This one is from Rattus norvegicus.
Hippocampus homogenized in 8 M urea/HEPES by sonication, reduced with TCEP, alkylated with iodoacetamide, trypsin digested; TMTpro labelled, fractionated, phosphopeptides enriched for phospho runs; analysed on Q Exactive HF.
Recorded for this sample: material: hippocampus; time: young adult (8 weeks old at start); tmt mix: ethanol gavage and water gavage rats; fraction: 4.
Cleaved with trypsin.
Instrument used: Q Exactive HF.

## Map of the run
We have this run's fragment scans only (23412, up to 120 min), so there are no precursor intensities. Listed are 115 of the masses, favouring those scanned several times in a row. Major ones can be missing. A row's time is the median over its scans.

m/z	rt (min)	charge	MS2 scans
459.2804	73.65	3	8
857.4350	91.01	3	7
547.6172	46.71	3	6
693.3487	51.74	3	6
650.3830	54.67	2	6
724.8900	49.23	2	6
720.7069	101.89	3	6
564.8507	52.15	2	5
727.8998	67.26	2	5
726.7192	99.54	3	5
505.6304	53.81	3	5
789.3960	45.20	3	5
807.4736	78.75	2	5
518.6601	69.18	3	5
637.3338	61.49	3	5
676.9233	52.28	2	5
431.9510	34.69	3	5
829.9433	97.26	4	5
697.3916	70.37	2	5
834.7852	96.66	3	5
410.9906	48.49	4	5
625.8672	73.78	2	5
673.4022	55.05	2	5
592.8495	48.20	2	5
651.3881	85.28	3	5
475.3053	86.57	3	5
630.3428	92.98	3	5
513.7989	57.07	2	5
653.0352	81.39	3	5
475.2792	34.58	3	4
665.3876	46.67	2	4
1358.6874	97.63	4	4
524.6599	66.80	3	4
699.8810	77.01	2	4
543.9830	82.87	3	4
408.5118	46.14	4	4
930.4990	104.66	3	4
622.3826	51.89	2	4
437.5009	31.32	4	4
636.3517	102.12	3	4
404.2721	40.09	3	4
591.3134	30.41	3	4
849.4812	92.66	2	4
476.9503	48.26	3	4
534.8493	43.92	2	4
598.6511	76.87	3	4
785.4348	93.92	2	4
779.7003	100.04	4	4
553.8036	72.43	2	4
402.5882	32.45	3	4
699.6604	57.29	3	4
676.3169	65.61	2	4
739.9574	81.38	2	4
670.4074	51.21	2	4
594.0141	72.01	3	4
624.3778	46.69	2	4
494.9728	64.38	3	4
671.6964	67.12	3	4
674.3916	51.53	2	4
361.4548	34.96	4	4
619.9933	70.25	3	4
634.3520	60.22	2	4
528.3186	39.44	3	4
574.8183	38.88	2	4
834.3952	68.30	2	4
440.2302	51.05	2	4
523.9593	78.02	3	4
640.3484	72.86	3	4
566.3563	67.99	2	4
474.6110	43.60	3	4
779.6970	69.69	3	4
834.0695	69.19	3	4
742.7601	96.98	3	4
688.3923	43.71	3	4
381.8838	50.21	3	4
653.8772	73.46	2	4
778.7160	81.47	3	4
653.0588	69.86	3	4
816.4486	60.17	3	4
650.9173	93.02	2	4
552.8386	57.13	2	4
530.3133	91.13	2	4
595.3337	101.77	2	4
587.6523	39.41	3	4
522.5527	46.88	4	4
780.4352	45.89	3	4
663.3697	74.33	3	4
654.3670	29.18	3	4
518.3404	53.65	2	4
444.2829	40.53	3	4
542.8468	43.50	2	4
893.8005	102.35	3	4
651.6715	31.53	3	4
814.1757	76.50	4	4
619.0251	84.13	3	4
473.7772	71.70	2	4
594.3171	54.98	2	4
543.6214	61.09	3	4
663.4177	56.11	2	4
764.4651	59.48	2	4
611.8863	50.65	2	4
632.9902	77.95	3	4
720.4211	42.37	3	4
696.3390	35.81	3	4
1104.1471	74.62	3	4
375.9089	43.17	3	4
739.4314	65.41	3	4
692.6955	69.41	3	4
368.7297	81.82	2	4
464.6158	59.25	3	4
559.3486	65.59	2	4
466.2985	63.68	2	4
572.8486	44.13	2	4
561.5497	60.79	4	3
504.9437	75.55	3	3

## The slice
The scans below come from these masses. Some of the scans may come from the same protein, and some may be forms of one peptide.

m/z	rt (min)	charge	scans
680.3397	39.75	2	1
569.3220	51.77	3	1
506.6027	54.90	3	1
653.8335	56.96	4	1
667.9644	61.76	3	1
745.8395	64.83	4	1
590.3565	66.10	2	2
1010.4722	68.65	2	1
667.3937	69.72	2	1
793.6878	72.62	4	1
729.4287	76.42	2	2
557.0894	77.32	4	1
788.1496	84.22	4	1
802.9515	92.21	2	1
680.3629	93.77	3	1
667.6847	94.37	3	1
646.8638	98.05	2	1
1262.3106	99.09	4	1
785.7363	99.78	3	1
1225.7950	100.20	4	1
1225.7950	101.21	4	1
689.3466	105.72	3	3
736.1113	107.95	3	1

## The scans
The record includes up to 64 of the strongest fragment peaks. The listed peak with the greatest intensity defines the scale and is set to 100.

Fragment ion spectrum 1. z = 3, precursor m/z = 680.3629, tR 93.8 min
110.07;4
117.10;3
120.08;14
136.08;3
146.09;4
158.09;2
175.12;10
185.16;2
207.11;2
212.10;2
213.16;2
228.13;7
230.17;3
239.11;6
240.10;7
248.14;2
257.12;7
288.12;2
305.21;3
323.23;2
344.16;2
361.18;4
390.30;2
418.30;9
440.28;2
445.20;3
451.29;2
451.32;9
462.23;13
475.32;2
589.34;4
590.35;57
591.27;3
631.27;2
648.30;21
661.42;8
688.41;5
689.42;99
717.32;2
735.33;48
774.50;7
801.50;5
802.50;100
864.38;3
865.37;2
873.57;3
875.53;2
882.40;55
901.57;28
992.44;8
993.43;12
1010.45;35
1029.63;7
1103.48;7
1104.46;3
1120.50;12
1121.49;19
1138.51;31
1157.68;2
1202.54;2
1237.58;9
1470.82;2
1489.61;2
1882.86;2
Proposed peptides:
1. (tmtpro)-IGDVLVQQFSGETGER 0.99
From: a variant or close relative of Rho guanine nucleotide exchange factor 28 (Arhgef28, P0C6P5)
Annotated peaks: 120.08 imm F, 158.09 y1-NH3, 175.12 y1, 185.16 internal VL-CO, 213.16 internal VL, 228.13 internal VQ, 257.12 internal QQ, 288.12 internal GET, 305.21 cleaved tag, 344.16 y3-NH3, 361.18 y3, 390.30 a1, 418.30 b1, 445.20 y4-NH3, 462.23 y4, 475.32 b2, 590.35 b3, 591.27 y5, 631.27 y6-NH3, 648.30 y6, 661.42 a4, 689.42 b4, 717.32 y7-H2O, 735.33 y7, 774.50 a5, 802.50 b5, 864.38 y8-H2O, 865.37 y8-NH3, 873.57 a6, 882.40 y8, 901.57 b6, 992.44 y9-H2O, 993.43 y9-NH3, 1010.45 y9, 1029.63 b7, 1120.50 y10-H2O, 1121.49 y10-NH3, 1138.51 y10, 1157.68 b8, 1237.58 y11

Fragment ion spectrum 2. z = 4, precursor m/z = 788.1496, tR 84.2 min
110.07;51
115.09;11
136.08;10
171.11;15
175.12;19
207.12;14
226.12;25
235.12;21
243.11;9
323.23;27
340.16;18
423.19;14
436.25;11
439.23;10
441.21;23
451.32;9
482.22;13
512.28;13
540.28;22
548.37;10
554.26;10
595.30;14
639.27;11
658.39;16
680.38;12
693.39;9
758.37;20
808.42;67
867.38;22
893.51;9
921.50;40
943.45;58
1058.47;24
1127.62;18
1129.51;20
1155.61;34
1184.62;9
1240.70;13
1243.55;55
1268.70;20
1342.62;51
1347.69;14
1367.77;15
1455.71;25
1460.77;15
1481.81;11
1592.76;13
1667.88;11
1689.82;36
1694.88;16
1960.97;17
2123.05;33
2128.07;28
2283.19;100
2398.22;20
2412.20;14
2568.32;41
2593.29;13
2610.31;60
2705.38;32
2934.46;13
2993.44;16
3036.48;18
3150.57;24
Proposed peptides:
1. (tmtpro)-TPQNVPYQDLPHLVNADGQYLFC(cam)R 0.99
From: Monoglyceride lipase (Mgll, Q8R431)
Annotated peaks: 110.07 imm H, 136.08 imm Y, 175.12 y1, 340.16 internal PQN, 439.23 internal PQNV, 482.22 y3, 595.30 y4, 758.37 y5, 943.45 y7, 1058.47 y8, 1129.51 y9, 1243.55 y10, 1342.62 y11, 1347.69 b9, 1455.71 y12, 1460.77 b10, 1592.76 y13, 1689.82 y14, 1694.88 b12

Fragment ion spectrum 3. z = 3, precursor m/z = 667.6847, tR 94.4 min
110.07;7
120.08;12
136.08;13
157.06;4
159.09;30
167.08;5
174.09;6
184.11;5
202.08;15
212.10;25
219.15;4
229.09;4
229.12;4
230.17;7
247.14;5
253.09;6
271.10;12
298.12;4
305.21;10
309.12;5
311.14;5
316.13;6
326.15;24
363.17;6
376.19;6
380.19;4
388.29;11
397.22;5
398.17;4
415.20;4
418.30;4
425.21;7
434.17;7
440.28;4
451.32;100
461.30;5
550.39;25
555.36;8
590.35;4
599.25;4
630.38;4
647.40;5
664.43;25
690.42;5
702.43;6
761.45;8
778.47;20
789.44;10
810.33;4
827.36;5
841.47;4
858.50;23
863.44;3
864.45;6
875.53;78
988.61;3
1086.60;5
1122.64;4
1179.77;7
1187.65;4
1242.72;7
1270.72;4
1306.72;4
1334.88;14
Proposed peptides: unidentified

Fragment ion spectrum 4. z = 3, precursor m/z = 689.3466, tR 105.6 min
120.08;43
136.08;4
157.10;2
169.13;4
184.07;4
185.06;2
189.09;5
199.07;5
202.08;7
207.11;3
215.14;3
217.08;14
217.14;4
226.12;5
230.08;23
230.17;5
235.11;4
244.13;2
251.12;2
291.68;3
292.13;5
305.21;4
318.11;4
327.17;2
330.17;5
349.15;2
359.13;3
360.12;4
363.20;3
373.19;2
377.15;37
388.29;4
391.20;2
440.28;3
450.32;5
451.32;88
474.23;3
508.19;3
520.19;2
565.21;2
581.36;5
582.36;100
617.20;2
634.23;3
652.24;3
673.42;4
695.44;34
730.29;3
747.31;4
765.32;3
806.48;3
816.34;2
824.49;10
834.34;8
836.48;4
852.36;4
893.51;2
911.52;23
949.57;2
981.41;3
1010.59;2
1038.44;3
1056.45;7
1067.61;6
Proposed peptides:
1. NDFMGSLSFGVSELMK(tmtpro) 0.99
From: Protein kinase C alpha type (Prkca, P05696)
Annotated peaks: 120.08 imm F, 157.10 internal GV, 189.09 internal SE-CO, 199.07 internal SE-H2O, 202.08 a2, 207.11 internal SF-CO, 217.08 internal SE, 226.12 internal GVS-H2O, 230.08 b2, 235.11 internal SF, 244.13 internal GVS, 291.68 y2++, 292.13 internal SFG, 305.21 cleaved tag, 330.17 internal SEL, 349.15 a3, 359.13 b3-H2O, 360.12 b3-NH3, 377.15 b3, 391.20 internal SFGV, 451.32 y1, 508.19 b4, 565.21 b5, 582.36 y2, 634.23 b6-H2O, 652.24 b6, 695.44 y3, 747.31 b7-H2O, 765.32 b7, 806.48 y4-H2O, 824.49 y4, 834.34 b8-H2O, 852.36 b8, 893.51 y5-H2O, 911.52 y5, 981.41 b9-H2O, 1010.59 y6, 1038.44 b10-H2O, 1056.45 b10, 1067.61 y7

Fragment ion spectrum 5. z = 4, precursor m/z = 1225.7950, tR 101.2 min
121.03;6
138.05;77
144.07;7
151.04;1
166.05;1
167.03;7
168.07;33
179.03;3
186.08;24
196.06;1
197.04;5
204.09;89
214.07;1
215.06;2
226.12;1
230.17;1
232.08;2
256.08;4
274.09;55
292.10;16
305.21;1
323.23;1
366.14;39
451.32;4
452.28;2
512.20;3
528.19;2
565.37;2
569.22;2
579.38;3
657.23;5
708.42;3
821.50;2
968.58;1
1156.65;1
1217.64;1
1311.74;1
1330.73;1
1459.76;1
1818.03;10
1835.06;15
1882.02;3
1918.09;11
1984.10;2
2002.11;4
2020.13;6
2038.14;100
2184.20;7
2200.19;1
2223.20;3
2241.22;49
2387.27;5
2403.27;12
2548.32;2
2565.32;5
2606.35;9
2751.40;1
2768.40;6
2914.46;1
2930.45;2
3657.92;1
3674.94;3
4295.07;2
Proposed peptides:
1. (tmtpro)-FINSTFLEQK(tmtpro) carrying about 3065 Da of N-glycan of unsettled composition 0.90
From: Synaptic vesicle glycoprotein 2B (Sv2b, Q63564)
Annotated peaks: 138.05 oxonium HexNAc fragment, 144.07 oxonium HexNAc fragment, 168.07 oxonium HexNAc-2H2O, 186.08 oxonium HexNAc-H2O, 204.09 oxonium HexNAc, 274.09 oxonium NeuAc-H2O, 292.10 oxonium NeuAc, 305.21 cleaved tag, 366.14 oxonium HexHexNAc, 451.32 y1, 452.28 b1, 512.20 oxonium HexHexNAcFuc, 528.19 oxonium Hex2HexNAc, 565.37 b2, 579.38 y2, 657.23 oxonium HexHexNAcNeuAc, 708.42 y3, 821.50 y4, 968.58 y5, 1156.65 y7, 1835.06 Y0, 2038.14 Y1, 2184.20 Y1+Fuc, 2241.22 Y2, 2387.27 Y2+Fuc, 2403.27 Y3, 2565.32 Y4

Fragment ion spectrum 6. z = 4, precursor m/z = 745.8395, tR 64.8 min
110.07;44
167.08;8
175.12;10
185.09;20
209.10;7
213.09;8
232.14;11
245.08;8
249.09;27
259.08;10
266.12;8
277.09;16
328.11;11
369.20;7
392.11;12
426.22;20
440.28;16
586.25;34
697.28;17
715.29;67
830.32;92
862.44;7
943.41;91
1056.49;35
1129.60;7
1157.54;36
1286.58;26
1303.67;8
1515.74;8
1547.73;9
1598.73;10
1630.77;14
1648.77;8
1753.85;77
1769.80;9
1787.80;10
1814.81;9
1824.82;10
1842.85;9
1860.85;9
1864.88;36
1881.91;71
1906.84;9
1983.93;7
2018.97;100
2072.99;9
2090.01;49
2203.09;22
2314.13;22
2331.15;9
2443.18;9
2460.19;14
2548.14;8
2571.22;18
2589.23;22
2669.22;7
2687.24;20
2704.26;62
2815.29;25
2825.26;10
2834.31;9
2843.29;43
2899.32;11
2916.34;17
Proposed peptides:
1. (tmtpro)-M(ox)EDEEQLAHQYETIIDEC(cam)GHGR 0.99
From: Synaptic vesicle glycoprotein 2B (Sv2b, Q63564)
Annotated peaks: 110.07 imm H, 175.12 y1, 232.14 y2, 369.20 y3, 426.22 y4, 586.25 y5, 697.28 y6-H2O, 715.29 y6, 830.32 y7, 943.41 y8, 1056.49 y9, 1157.54 y10, 1286.58 y11, 1630.77 b11-CH4SO, 1860.85 b13-CH4SO, 1906.84 b13-H2O, 2548.14 b19-CH4SO

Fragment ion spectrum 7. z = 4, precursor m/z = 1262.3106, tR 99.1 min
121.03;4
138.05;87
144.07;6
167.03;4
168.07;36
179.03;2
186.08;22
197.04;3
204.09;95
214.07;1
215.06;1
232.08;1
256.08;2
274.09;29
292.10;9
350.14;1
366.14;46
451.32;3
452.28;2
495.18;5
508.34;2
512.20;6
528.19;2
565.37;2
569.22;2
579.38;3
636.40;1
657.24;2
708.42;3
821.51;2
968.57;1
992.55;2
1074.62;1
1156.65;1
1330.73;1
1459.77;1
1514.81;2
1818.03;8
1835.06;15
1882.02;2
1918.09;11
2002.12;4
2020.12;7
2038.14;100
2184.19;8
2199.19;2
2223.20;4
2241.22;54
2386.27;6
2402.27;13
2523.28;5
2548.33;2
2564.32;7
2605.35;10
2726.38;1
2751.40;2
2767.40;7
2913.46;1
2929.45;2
Proposed peptides:
1. (tmtpro)-FIN(HexNAc6Hex6Fuc1NeuAc3)STFLEQK(tmtpro) isolated at M+1 0.90
From: Synaptic vesicle glycoprotein 2B (Sv2b, Q63564)
Annotated peaks: 138.05 oxonium HexNAc fragment, 144.07 oxonium HexNAc fragment, 168.07 oxonium HexNAc-2H2O, 186.08 oxonium HexNAc-H2O, 204.09 oxonium HexNAc, 274.09 oxonium NeuAc-H2O, 292.10 oxonium NeuAc, 366.14 oxonium HexHexNAc, 451.32 y1, 452.28 b1, 512.20 oxonium HexHexNAcFuc, 528.19 oxonium Hex2HexNAc, 565.37 b2, 579.38 y2, 657.24 oxonium HexHexNAcNeuAc, 708.42 y3, 821.51 y4, 968.57 y5, 1156.65 y7, 1835.06 Y0, 2038.14 Y1, 2184.19 Y1+Fuc, 2241.22 Y2

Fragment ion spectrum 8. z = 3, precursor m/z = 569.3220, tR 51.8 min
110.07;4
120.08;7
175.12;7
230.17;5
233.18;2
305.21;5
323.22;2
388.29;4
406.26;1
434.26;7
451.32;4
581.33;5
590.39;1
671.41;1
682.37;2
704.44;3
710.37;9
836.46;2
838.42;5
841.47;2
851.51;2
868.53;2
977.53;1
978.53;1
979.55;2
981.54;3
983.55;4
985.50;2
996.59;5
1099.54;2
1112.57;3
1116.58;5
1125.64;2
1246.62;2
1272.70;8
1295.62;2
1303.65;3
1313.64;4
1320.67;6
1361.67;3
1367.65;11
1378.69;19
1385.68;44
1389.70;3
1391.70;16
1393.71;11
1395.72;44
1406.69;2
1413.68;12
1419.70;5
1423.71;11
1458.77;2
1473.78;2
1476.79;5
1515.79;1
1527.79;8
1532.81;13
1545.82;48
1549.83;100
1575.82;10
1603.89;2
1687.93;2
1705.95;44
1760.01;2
Proposed peptides:
1. (tmtpro)-EFEQFNK(tmtpro)R 0.90
From: Syndetin (Vps50, F1LSG8)
Annotated peaks: 120.08 imm F, 175.12 y1, 305.21 cleaved tag, 406.26 a1, 434.26 b1, 581.33 b2, 590.39 y2-NH3, 682.37 a3, 704.44 y3-NH3, 710.37 b3, 838.42 b4, 851.51 y4-NH3, 868.53 y4, 985.50 b5, 996.59 y5, 1099.54 b6, 1125.64 y6, 1272.70 y7, 1705.95 p

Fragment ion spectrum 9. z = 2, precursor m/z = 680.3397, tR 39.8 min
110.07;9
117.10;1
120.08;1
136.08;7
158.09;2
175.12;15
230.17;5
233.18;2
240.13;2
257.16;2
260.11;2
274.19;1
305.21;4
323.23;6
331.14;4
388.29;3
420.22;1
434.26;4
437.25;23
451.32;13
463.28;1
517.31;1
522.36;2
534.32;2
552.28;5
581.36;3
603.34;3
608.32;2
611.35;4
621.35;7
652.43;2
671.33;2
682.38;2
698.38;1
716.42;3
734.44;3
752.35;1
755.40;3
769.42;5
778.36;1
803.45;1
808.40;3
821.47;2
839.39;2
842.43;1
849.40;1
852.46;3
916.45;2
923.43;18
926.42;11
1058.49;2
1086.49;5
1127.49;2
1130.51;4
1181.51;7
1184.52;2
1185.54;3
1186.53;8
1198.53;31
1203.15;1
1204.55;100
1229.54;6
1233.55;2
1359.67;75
Proposed peptides:
1. (tmtpro)-ESSAEDYVR 0.99
From: Glutamate receptor ionotropic, NMDA 3A (Grin3a, Q9R1M7)
Annotated peaks: 136.08 imm Y, 158.09 y1-NH3, 175.12 y1, 257.16 y2-NH3, 274.19 y2, 305.21 cleaved tag, 420.22 y3-NH3, 434.26 b1, 437.25 y3, 552.28 y4, 608.32 b3, 671.33 p-H2O++, 752.35 y6, 808.40 b5, 839.39 y7, 923.43 b6, 926.42 y8, 1058.49 a7, 1086.49 b7, 1359.67 p

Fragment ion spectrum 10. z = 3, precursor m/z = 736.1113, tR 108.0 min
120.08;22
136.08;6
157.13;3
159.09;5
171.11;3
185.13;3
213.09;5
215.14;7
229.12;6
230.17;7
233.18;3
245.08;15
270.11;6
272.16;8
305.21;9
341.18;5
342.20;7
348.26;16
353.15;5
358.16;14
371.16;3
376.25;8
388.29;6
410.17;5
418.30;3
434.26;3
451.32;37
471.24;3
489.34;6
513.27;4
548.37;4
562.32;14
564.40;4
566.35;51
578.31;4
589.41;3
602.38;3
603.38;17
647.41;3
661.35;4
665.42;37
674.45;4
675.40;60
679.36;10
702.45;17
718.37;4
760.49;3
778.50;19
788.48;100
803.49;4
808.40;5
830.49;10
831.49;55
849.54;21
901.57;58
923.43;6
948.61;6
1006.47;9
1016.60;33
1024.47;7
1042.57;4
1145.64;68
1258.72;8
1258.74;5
Proposed peptides:
1. (tmtpro)-EQLLLDELVALVDK(tmtpro) 0.99
From: EH domain binding protein 1 (Ehbp1, F1LVX2)
Annotated peaks: 157.13 internal AL-CO, 171.11 internal VA, 185.13 internal AL, 229.12 internal LD, 245.08 internal DE, 305.21 cleaved tag, 342.20 internal LLD, 358.16 internal LDE, 434.26 b1, 451.32 y1, 471.24 internal LLDE, 562.32 b2, 566.35 y2, 647.41 a3, 665.42 y3, 675.40 b3, 760.49 y4-H2O, 778.50 y4, 788.48 b4, 849.54 y5, 901.57 b5, 948.61 y6, 1016.60 b6, 1145.64 b7, 1258.72 b8

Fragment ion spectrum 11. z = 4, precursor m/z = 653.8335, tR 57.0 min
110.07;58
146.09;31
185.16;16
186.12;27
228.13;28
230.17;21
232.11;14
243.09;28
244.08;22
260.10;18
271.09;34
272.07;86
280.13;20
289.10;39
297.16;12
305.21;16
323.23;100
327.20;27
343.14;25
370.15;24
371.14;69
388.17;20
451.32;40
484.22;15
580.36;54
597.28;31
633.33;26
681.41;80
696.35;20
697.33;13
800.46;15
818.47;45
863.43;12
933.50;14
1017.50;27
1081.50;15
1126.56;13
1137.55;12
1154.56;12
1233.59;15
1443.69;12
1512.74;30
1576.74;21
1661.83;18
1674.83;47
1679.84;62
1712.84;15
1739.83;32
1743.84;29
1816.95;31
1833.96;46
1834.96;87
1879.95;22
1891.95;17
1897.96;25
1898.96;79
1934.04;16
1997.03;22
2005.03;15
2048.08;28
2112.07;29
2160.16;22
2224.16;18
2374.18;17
Proposed peptides:
1. (tmtpro)-QC(cam)VINVPSLC(cam)GM(ox)DHTEK(tmtpro) 0.90
From: Protein kinase C alpha type (Prkca, P05696)
Annotated peaks: 110.07 imm H, 305.21 cleaved tag, 327.20 internal VIN, 451.32 y1, 580.36 y2, 681.41 y3, 800.46 y4-H2O, 818.47 y4, 933.50 y5, 1081.50 b16++, 1137.55 y7, 1233.59 y8-CH4SO, 1576.74 y11-H2O

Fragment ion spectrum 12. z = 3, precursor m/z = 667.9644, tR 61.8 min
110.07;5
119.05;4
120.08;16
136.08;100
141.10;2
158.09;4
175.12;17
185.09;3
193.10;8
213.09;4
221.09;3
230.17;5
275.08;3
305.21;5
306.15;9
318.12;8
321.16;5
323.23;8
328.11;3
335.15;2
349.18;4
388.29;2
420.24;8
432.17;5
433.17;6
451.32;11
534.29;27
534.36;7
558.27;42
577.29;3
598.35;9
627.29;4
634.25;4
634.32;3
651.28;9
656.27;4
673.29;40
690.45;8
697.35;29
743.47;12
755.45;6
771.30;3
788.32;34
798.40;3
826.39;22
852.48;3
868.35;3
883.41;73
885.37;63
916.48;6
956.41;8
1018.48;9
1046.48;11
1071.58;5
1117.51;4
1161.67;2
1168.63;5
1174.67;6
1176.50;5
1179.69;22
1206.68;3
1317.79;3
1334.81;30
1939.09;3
Proposed peptides:
1. (tmtpro)-DNYEGYAPN(deam)DGYYR 0.99
From: Synaptic vesicle glycoprotein 2B (Sv2b, Q63564)
Annotated peaks: 136.08 imm Y, 158.09 y1-NH3, 175.12 y1, 185.09 internal PN(deam)-CO, 193.10 internal GY-CO, 213.09 internal PN(deam), 221.09 internal GY, 305.21 cleaved tag, 321.16 y2-NH3, 328.11 internal PN(deam)D, 420.24 b1, 534.29 b2, 558.27 y4, 656.27 y5-NH3, 673.29 y5, 697.35 b3, 771.30 y6-NH3, 788.32 y6, 798.40 a4, 826.39 b4, 868.35 y7-NH3, 883.41 b5, 885.37 y7, 956.41 y8, 1018.48 a6, 1046.48 b6, 1117.51 b7, 1176.50 y10

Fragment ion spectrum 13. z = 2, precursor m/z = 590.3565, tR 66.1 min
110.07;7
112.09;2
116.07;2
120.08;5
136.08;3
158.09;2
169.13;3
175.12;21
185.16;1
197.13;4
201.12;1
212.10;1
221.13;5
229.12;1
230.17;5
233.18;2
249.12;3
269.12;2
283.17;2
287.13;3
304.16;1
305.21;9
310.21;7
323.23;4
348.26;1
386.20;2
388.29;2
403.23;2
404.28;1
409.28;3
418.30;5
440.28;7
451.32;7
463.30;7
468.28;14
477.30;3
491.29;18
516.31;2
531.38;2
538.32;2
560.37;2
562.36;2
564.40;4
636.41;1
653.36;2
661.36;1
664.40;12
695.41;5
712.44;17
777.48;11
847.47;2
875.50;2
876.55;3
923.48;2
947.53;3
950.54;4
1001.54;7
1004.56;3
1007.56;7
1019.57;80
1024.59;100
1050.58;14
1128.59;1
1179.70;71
Proposed peptides:
1. (tmtpro)-YPVLVER 0.99
From: Rho guanine nucleotide exchange factor 28 (Arhgef28, P0C6P5)
Annotated peaks: 112.09 imm R-NH3, 136.08 imm Y, 158.09 y1-NH3, 175.12 y1, 287.13 y2-NH3, 304.16 y2, 305.21 cleaved tag, 310.21 internal PVL, 386.20 y3-NH3, 403.23 y3, 409.28 internal PVLV, 440.28 a1, 468.28 b1, 516.31 y4, 538.32 internal PVLVE, 636.41 a3, 664.40 b3, 695.41 y6-NH3, 712.44 y6, 777.48 b4, 876.55 b5, 1179.70 p

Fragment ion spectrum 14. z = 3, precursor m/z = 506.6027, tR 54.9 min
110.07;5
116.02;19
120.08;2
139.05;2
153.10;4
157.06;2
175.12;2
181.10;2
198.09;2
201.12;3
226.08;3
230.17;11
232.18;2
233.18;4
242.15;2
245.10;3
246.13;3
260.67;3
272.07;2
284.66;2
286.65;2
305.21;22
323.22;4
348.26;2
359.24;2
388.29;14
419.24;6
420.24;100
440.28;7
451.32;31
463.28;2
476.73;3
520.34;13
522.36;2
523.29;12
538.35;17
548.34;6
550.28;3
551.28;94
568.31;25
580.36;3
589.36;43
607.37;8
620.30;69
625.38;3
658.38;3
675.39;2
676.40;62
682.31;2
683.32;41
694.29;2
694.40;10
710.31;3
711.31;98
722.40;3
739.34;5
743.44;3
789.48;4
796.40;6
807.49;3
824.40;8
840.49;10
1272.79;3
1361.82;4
Proposed peptides: not identified

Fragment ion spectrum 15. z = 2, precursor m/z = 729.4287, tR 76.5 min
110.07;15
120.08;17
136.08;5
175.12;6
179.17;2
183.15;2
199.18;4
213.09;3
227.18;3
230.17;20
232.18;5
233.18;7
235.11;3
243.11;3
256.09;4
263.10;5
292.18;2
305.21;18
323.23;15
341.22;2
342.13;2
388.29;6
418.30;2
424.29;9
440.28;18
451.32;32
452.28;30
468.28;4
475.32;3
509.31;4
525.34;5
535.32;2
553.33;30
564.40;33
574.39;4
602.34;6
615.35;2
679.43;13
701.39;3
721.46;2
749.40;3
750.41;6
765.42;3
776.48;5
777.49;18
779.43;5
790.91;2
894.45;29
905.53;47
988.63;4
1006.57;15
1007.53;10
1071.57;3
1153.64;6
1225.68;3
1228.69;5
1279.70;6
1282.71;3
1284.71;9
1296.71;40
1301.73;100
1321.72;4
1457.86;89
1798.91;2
Proposed peptides:
1. (tmtpro)-FTPEDLK(tmtpro) 0.98
From: Centrosomal protein of 41 kDa (Cep41, A6IEH4)
Annotated peaks: 120.08 imm F, 305.21 cleaved tag, 342.13 internal PED, 424.29 a1, 451.32 y1, 452.28 b1, 525.34 a2, 535.32 b2-H2O, 553.33 b2, 564.40 y2, 679.43 y3, 779.43 b4, 894.45 b5, 905.53 y5, 1006.57 y6, 1007.53 b6, 1457.86 p

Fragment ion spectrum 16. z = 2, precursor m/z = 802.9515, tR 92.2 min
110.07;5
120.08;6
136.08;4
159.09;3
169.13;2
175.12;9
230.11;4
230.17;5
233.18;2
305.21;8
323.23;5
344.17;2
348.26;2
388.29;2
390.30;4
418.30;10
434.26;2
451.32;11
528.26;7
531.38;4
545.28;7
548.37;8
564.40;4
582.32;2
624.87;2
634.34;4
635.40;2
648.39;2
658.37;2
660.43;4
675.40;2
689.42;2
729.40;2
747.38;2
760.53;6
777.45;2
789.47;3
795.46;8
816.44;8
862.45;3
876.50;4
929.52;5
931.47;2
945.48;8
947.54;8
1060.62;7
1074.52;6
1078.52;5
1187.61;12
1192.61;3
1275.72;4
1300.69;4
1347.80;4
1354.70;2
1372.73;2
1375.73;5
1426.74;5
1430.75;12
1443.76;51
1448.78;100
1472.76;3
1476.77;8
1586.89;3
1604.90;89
Proposed peptides:
1. (tmtpro)-LLEESALPSWR 0.99
From: Rab effector MyRIP (Myrip, Q7TNY7)
Annotated peaks: 159.09 imm W, 175.12 y1, 305.21 cleaved tag, 344.17 y2-NH3, 390.30 a1, 418.30 b1, 528.26 y4-NH3, 531.38 b2, 545.28 y4, 658.37 y5, 660.43 b3, 729.40 y6, 789.47 b4, 816.44 y7, 876.50 b5, 929.52 b6-H2O, 945.48 y8, 947.54 b6, 1060.62 b7, 1074.52 y9, 1187.61 y10, 1604.90 p

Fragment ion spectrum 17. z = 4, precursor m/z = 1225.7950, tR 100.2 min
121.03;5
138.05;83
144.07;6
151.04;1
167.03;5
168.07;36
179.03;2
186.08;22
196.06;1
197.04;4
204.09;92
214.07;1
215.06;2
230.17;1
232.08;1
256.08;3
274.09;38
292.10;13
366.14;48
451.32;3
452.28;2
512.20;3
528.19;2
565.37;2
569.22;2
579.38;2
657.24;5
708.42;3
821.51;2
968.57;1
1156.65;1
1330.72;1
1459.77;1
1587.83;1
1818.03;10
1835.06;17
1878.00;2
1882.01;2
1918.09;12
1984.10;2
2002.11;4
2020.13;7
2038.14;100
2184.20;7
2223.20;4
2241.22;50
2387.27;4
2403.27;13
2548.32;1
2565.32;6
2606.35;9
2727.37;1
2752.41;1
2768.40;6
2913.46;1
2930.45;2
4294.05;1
Proposed peptides:
1. (tmtpro)-FINSTFLEQK(tmtpro) with an N-glycan of about 3065 Da, composition not settled 0.90
From: Synaptic vesicle glycoprotein 2B (Sv2b, Q63564)
Annotated peaks: 138.05 oxonium HexNAc fragment, 144.07 oxonium HexNAc fragment, 168.07 oxonium HexNAc-2H2O, 186.08 oxonium HexNAc-H2O, 204.09 oxonium HexNAc, 274.09 oxonium NeuAc-H2O, 292.10 oxonium NeuAc, 366.14 oxonium HexHexNAc, 451.32 y1, 452.28 b1, 512.20 oxonium HexHexNAcFuc, 528.19 oxonium Hex2HexNAc, 565.37 b2, 579.38 y2, 657.24 oxonium HexHexNAcNeuAc, 708.42 y3, 821.51 y4, 968.57 y5, 1156.65 y7, 1835.06 Y0, 2038.14 Y1, 2184.20 Y1+Fuc, 2241.22 Y2, 2387.27 Y2+Fuc, 2403.27 Y3, 2565.32 Y4, 2727.37 Y5

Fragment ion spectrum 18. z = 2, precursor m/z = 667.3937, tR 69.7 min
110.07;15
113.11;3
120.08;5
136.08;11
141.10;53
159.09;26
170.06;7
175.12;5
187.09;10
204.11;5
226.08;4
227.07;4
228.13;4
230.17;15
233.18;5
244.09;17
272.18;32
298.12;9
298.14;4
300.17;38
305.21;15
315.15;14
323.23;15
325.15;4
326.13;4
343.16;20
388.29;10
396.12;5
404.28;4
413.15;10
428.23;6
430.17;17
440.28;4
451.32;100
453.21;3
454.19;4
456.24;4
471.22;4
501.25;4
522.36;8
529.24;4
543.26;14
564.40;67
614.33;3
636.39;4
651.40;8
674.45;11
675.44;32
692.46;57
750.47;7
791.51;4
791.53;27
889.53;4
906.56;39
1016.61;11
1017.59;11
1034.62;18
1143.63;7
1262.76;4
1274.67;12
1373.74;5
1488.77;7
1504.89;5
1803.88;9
Proposed peptides:
1. IWQDVQLK(tmtpro) 0.99
From: Syndetin (Vps50, F1LSG8)
Annotated peaks: 159.09 imm W, 228.13 internal VQ, 244.09 internal QD, 272.18 a2, 300.17 b2, 305.21 cleaved tag, 315.15 internal WQ, 343.16 internal QDV, 428.23 b3, 430.17 internal WQD, 451.32 y1, 456.24 internal DVQL, 471.22 internal QDVQ, 529.24 internal WQDV, 543.26 b4, 564.40 y2, 674.45 y3-H2O, 675.44 y3-NH3, 692.46 y3, 791.53 y4, 889.53 y5-NH3, 906.56 y5, 1016.61 y6-H2O, 1017.59 y6-NH3, 1034.62 y6

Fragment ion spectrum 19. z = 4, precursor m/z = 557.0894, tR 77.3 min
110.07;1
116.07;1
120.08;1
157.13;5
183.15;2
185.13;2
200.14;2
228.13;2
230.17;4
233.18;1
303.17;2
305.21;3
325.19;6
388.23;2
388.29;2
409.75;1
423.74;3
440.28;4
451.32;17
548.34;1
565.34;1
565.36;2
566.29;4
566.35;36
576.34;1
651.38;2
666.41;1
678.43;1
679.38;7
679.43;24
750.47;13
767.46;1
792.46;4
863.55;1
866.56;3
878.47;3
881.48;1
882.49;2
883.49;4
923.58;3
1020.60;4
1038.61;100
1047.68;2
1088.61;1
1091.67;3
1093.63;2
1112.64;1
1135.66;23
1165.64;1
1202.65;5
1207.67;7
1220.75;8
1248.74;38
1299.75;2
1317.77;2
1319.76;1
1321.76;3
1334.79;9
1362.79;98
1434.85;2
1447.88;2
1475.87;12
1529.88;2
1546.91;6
Proposed peptides:
1. (tmtpro)-EK(tmtpro)GDPLNIAIDK(tmtpro) 0.99
From: Catenin alpha-2 (Ctnna2, A0ABK0LFY4)
Annotated peaks: 157.13 internal IA-CO, 185.13 internal IA, 200.14 internal LN-CO, 228.13 internal LN, 305.21 cleaved tag, 325.19 internal PLN, 451.32 y1, 548.34 y2-H2O, 566.35 y2, 679.43 y3, 750.47 y4, 863.55 y5, 866.56 b2, 923.58 b3, 1020.60 b4-H2O, 1038.61 b4, 1135.66 b5, 1220.75 a6, 1248.74 b6, 1334.79 a7, 1362.79 b7, 1447.88 a8, 1475.87 b8, 1529.88 b9-NH3, 1546.91 b9

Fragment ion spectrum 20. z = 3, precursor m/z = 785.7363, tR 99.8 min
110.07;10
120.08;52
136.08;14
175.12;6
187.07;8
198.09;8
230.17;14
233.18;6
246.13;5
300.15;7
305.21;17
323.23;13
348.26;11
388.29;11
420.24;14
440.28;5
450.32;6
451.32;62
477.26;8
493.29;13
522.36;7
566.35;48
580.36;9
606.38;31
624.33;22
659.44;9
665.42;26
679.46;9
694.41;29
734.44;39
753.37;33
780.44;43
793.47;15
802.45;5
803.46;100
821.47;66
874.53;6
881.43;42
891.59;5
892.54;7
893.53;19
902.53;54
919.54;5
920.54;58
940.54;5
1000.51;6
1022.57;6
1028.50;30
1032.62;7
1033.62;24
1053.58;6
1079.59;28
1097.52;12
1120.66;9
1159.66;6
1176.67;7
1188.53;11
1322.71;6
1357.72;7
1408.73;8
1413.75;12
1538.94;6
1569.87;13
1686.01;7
Proposed peptides:
1. (tmtpro)-N(deam)GFEQFC(cam)INFVNEK(tmtpro) 0.99
From: Unconventional myosin-Ie (Myo1e, Q63356)
Annotated peaks: 120.08 imm F, 305.21 cleaved tag, 420.24 b1, 451.32 y1, 477.26 b2, 580.36 y2, 624.33 b3, 694.41 y3, 753.37 b4, 793.47 y4, 881.43 b5, 940.54 y5, 1000.51 a6, 1028.50 b6, 1188.53 b7

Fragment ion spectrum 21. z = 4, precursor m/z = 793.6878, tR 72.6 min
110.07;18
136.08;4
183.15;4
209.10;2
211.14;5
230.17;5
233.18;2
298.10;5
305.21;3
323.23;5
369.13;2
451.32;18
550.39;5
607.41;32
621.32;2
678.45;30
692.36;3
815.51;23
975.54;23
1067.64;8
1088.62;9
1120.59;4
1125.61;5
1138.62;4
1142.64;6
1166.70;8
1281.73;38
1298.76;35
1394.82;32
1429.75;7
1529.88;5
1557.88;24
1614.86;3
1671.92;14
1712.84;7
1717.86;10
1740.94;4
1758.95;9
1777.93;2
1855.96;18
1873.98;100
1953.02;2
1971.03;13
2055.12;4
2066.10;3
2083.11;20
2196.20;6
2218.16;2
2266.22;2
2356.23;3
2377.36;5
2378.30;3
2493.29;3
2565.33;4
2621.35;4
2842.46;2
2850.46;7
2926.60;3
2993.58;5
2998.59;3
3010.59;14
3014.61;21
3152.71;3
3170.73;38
Proposed peptides:
1. (tmtpro)-NK(tmtpro)SEVDLYNSDPLIC(cam)HAGVK(tmtpro) 0.99
From: Monoglyceride lipase (Mgll, Q8R431)
Annotated peaks: 110.07 imm H, 136.08 imm Y, 183.15 internal PL-CO, 209.10 internal HA, 211.14 internal PL, 298.10 internal C(cam)H, 305.21 cleaved tag, 369.13 internal C(cam)HA, 451.32 y1, 550.39 y2, 607.41 y3, 621.32 internal PLIC(cam)H, 678.45 y4, 692.36 internal PLIC(cam)HA, 815.51 y5, 975.54 y6, 1067.64 b4, 1088.62 y7, 1166.70 b5, 1281.73 b6, 1298.76 y9, 1394.82 b7, 1529.88 a8, 1557.88 b8, 1614.86 y12, 1671.92 b9, 1740.94 b10-H2O, 1758.95 b10, 1777.93 y13, 1855.96 b11-H2O, 1873.98 b11, 1953.02 b12-H2O, 1971.03 b12, 2066.10 b13-H2O, 2565.33 b17

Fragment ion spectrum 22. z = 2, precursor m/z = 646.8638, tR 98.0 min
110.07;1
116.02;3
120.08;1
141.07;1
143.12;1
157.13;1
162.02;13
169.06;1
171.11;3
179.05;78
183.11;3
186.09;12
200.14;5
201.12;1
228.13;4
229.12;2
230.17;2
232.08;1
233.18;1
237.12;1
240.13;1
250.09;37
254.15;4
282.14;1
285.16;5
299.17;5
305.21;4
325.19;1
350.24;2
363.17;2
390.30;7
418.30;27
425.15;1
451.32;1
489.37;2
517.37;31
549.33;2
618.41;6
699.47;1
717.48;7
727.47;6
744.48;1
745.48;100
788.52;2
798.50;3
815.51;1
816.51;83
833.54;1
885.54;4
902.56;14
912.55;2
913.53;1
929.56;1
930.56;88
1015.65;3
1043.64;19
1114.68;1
Proposed peptides:
1. (tmtpro)-LVEVANLAC(cam) 0.99
From: Catenin alpha-2 (Ctnna2, A0ABK0LFY4)
Annotated peaks: 143.12 internal VA-CO, 171.11 internal VA, 179.05 y1, 186.09 internal AN, 200.14 internal NL-CO, 201.12 internal VE-CO, 228.13 internal NL, 229.12 internal VE, 232.08 y2-H2O, 250.09 y2, 285.16 internal VAN, 299.17 internal ANL, 305.21 cleaved tag, 363.17 y3, 390.30 a1, 418.30 b1, 489.37 a2, 517.37 b2, 618.41 a3, 717.48 a4, 727.47 b4-H2O, 745.48 b4, 788.52 a5, 798.50 b5-H2O, 816.51 b5, 902.56 a6, 912.55 b6-H2O, 913.53 b6-NH3, 930.56 b6, 1015.65 a7, 1043.64 b7, 1114.68 b8

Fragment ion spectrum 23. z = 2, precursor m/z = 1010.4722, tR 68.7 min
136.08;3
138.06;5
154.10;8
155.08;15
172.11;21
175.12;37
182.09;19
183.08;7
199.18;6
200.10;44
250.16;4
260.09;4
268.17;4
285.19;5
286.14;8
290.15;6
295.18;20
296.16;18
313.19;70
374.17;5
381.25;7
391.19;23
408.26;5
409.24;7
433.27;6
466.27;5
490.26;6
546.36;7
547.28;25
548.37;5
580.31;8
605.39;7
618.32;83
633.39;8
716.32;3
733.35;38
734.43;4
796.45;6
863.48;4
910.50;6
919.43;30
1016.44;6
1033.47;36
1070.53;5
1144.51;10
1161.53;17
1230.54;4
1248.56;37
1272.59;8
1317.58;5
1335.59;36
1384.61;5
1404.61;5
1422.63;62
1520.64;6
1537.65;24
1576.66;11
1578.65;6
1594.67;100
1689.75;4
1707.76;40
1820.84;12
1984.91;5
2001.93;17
Proposed peptides:
1. QALLGDSSSQNWDAGVTDR 0.99
From: Syntaxin-6 (Stx6, Q63635)
Annotated peaks: 172.11 a2, 175.12 y1, 182.09 b2-H2O, 183.08 b2-NH3, 200.10 b2, 260.09 internal GDS, 285.19 a3, 286.14 internal LGD, 290.15 y2, 295.18 b3-H2O, 296.16 b3-NH3, 313.19 b3, 374.17 y3-NH3, 391.19 y3, 408.26 b4-H2O, 409.24 b4-NH3, 466.27 b5-NH3, 490.26 y4, 547.28 y5, 580.31 b6-H2O, 618.32 y6, 716.32 y7-NH3, 733.35 y7, 919.43 y8, 1016.44 y9-NH3, 1033.47 y9, 1144.51 y10-NH3, 1161.53 y10, 1230.54 y11-H2O, 1248.56 y11, 1317.58 y12-H2O, 1335.59 y12, 1384.61 b13-H2O, 1404.61 y13-H2O, 1422.63 y13, 1520.64 y14-NH3, 1537.65 y14, 1576.66 y15-H2O, 1594.67 y15, 1689.75 y16-H2O, 1707.76 y16, 1820.84 y17

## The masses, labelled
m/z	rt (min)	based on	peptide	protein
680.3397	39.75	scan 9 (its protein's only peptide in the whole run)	(tmtpro)-ESSAEDYVR	Grin3a (rests on one peptide)
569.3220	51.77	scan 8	(tmtpro)-EFEQFNK(tmtpro)R	Vps50
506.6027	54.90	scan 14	unknown	-
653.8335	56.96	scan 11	(tmtpro)-QC(cam)VINVPSLC(cam)GM(ox)DHTEK(tmtpro)	Prkca
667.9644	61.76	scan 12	(tmtpro)-DNYEGYAPN(deam)DGYYR	Sv2b
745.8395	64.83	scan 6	(tmtpro)-M(ox)EDEEQLAHQYETIIDEC(cam)GHGR	Sv2b
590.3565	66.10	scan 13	(tmtpro)-YPVLVER	Arhgef28
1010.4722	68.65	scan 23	QALLGDSSSQNWDAGVTDR	Stx6
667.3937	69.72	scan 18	IWQDVQLK(tmtpro)	Vps50
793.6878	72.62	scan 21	(tmtpro)-NK(tmtpro)SEVDLYNSDPLIC(cam)HAGVK(tmtpro)	Mgll
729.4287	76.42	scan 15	(tmtpro)-FTPEDLK(tmtpro)	Cep41
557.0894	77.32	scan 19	(tmtpro)-EK(tmtpro)GDPLNIAIDK(tmtpro)	Ctnna2
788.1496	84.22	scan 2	(tmtpro)-TPQNVPYQDLPHLVNADGQYLFC(cam)R	Mgll
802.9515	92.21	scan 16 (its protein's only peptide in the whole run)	(tmtpro)-LLEESALPSWR	Myrip (rests on one peptide)
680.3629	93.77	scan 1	(tmtpro)-IGDVLVQQFSGETGER	a variant or close relative of Arhgef28
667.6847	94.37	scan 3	unknown	-
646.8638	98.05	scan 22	(tmtpro)-LVEVANLAC(cam)	Ctnna2
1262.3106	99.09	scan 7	(tmtpro)-FIN(HexNAc6Hex6Fuc1NeuAc3)STFLEQK(tmtpro) isolated at M+1	Sv2b
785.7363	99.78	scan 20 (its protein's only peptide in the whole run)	(tmtpro)-N(deam)GFEQFC(cam)INFVNEK(tmtpro)	Myo1e (rests on one peptide)
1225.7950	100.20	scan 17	(tmtpro)-FINSTFLEQK(tmtpro) with an N-glycan of about 3065 Da, composition not settled	Sv2b
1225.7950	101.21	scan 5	(tmtpro)-FINSTFLEQK(tmtpro) carrying about 3065 Da of N-glycan of unsettled composition	Sv2b
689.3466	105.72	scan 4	NDFMGSLSFGVSELMK(tmtpro)	Prkca
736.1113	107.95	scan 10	(tmtpro)-EQLLLDELVALVDK(tmtpro)	Ehbp1

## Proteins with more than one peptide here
- Scans 1 and 13: 2 peptides of Rho guanine nucleotide exchange factor 28 (Arhgef28, P0C6P5) or of its close relatives.
- Scans 2 and 21: 2 peptides of Monoglyceride lipase (Mgll, Q8R431). These scans cover residues 10-33 and 187-206 of its 303 residues.
- Scans 4 and 11: 2 peptides of Protein kinase C alpha type (Prkca, P05696). These scans cover residues 142-158 and 253-268 of its 672 residues.
- Scans 5, 6, 7, 12 and 17: 3 peptides of Synaptic vesicle glycoprotein 2B (Sv2b, Q63564). These scans cover residues 8-21, 85-106 and 514-523 of its 683 residues.
- Scans 8 and 18: 2 peptides of Syndetin (Vps50, F1LSG8). These scans cover residues 387-394 and 822-829 of its 964 residues.
- Scans 19 and 22: 2 peptides of Catenin alpha-2 (Ctnna2, A0ABK0LFY4). These scans cover residues 370-381 and 441-449 of its 966 residues.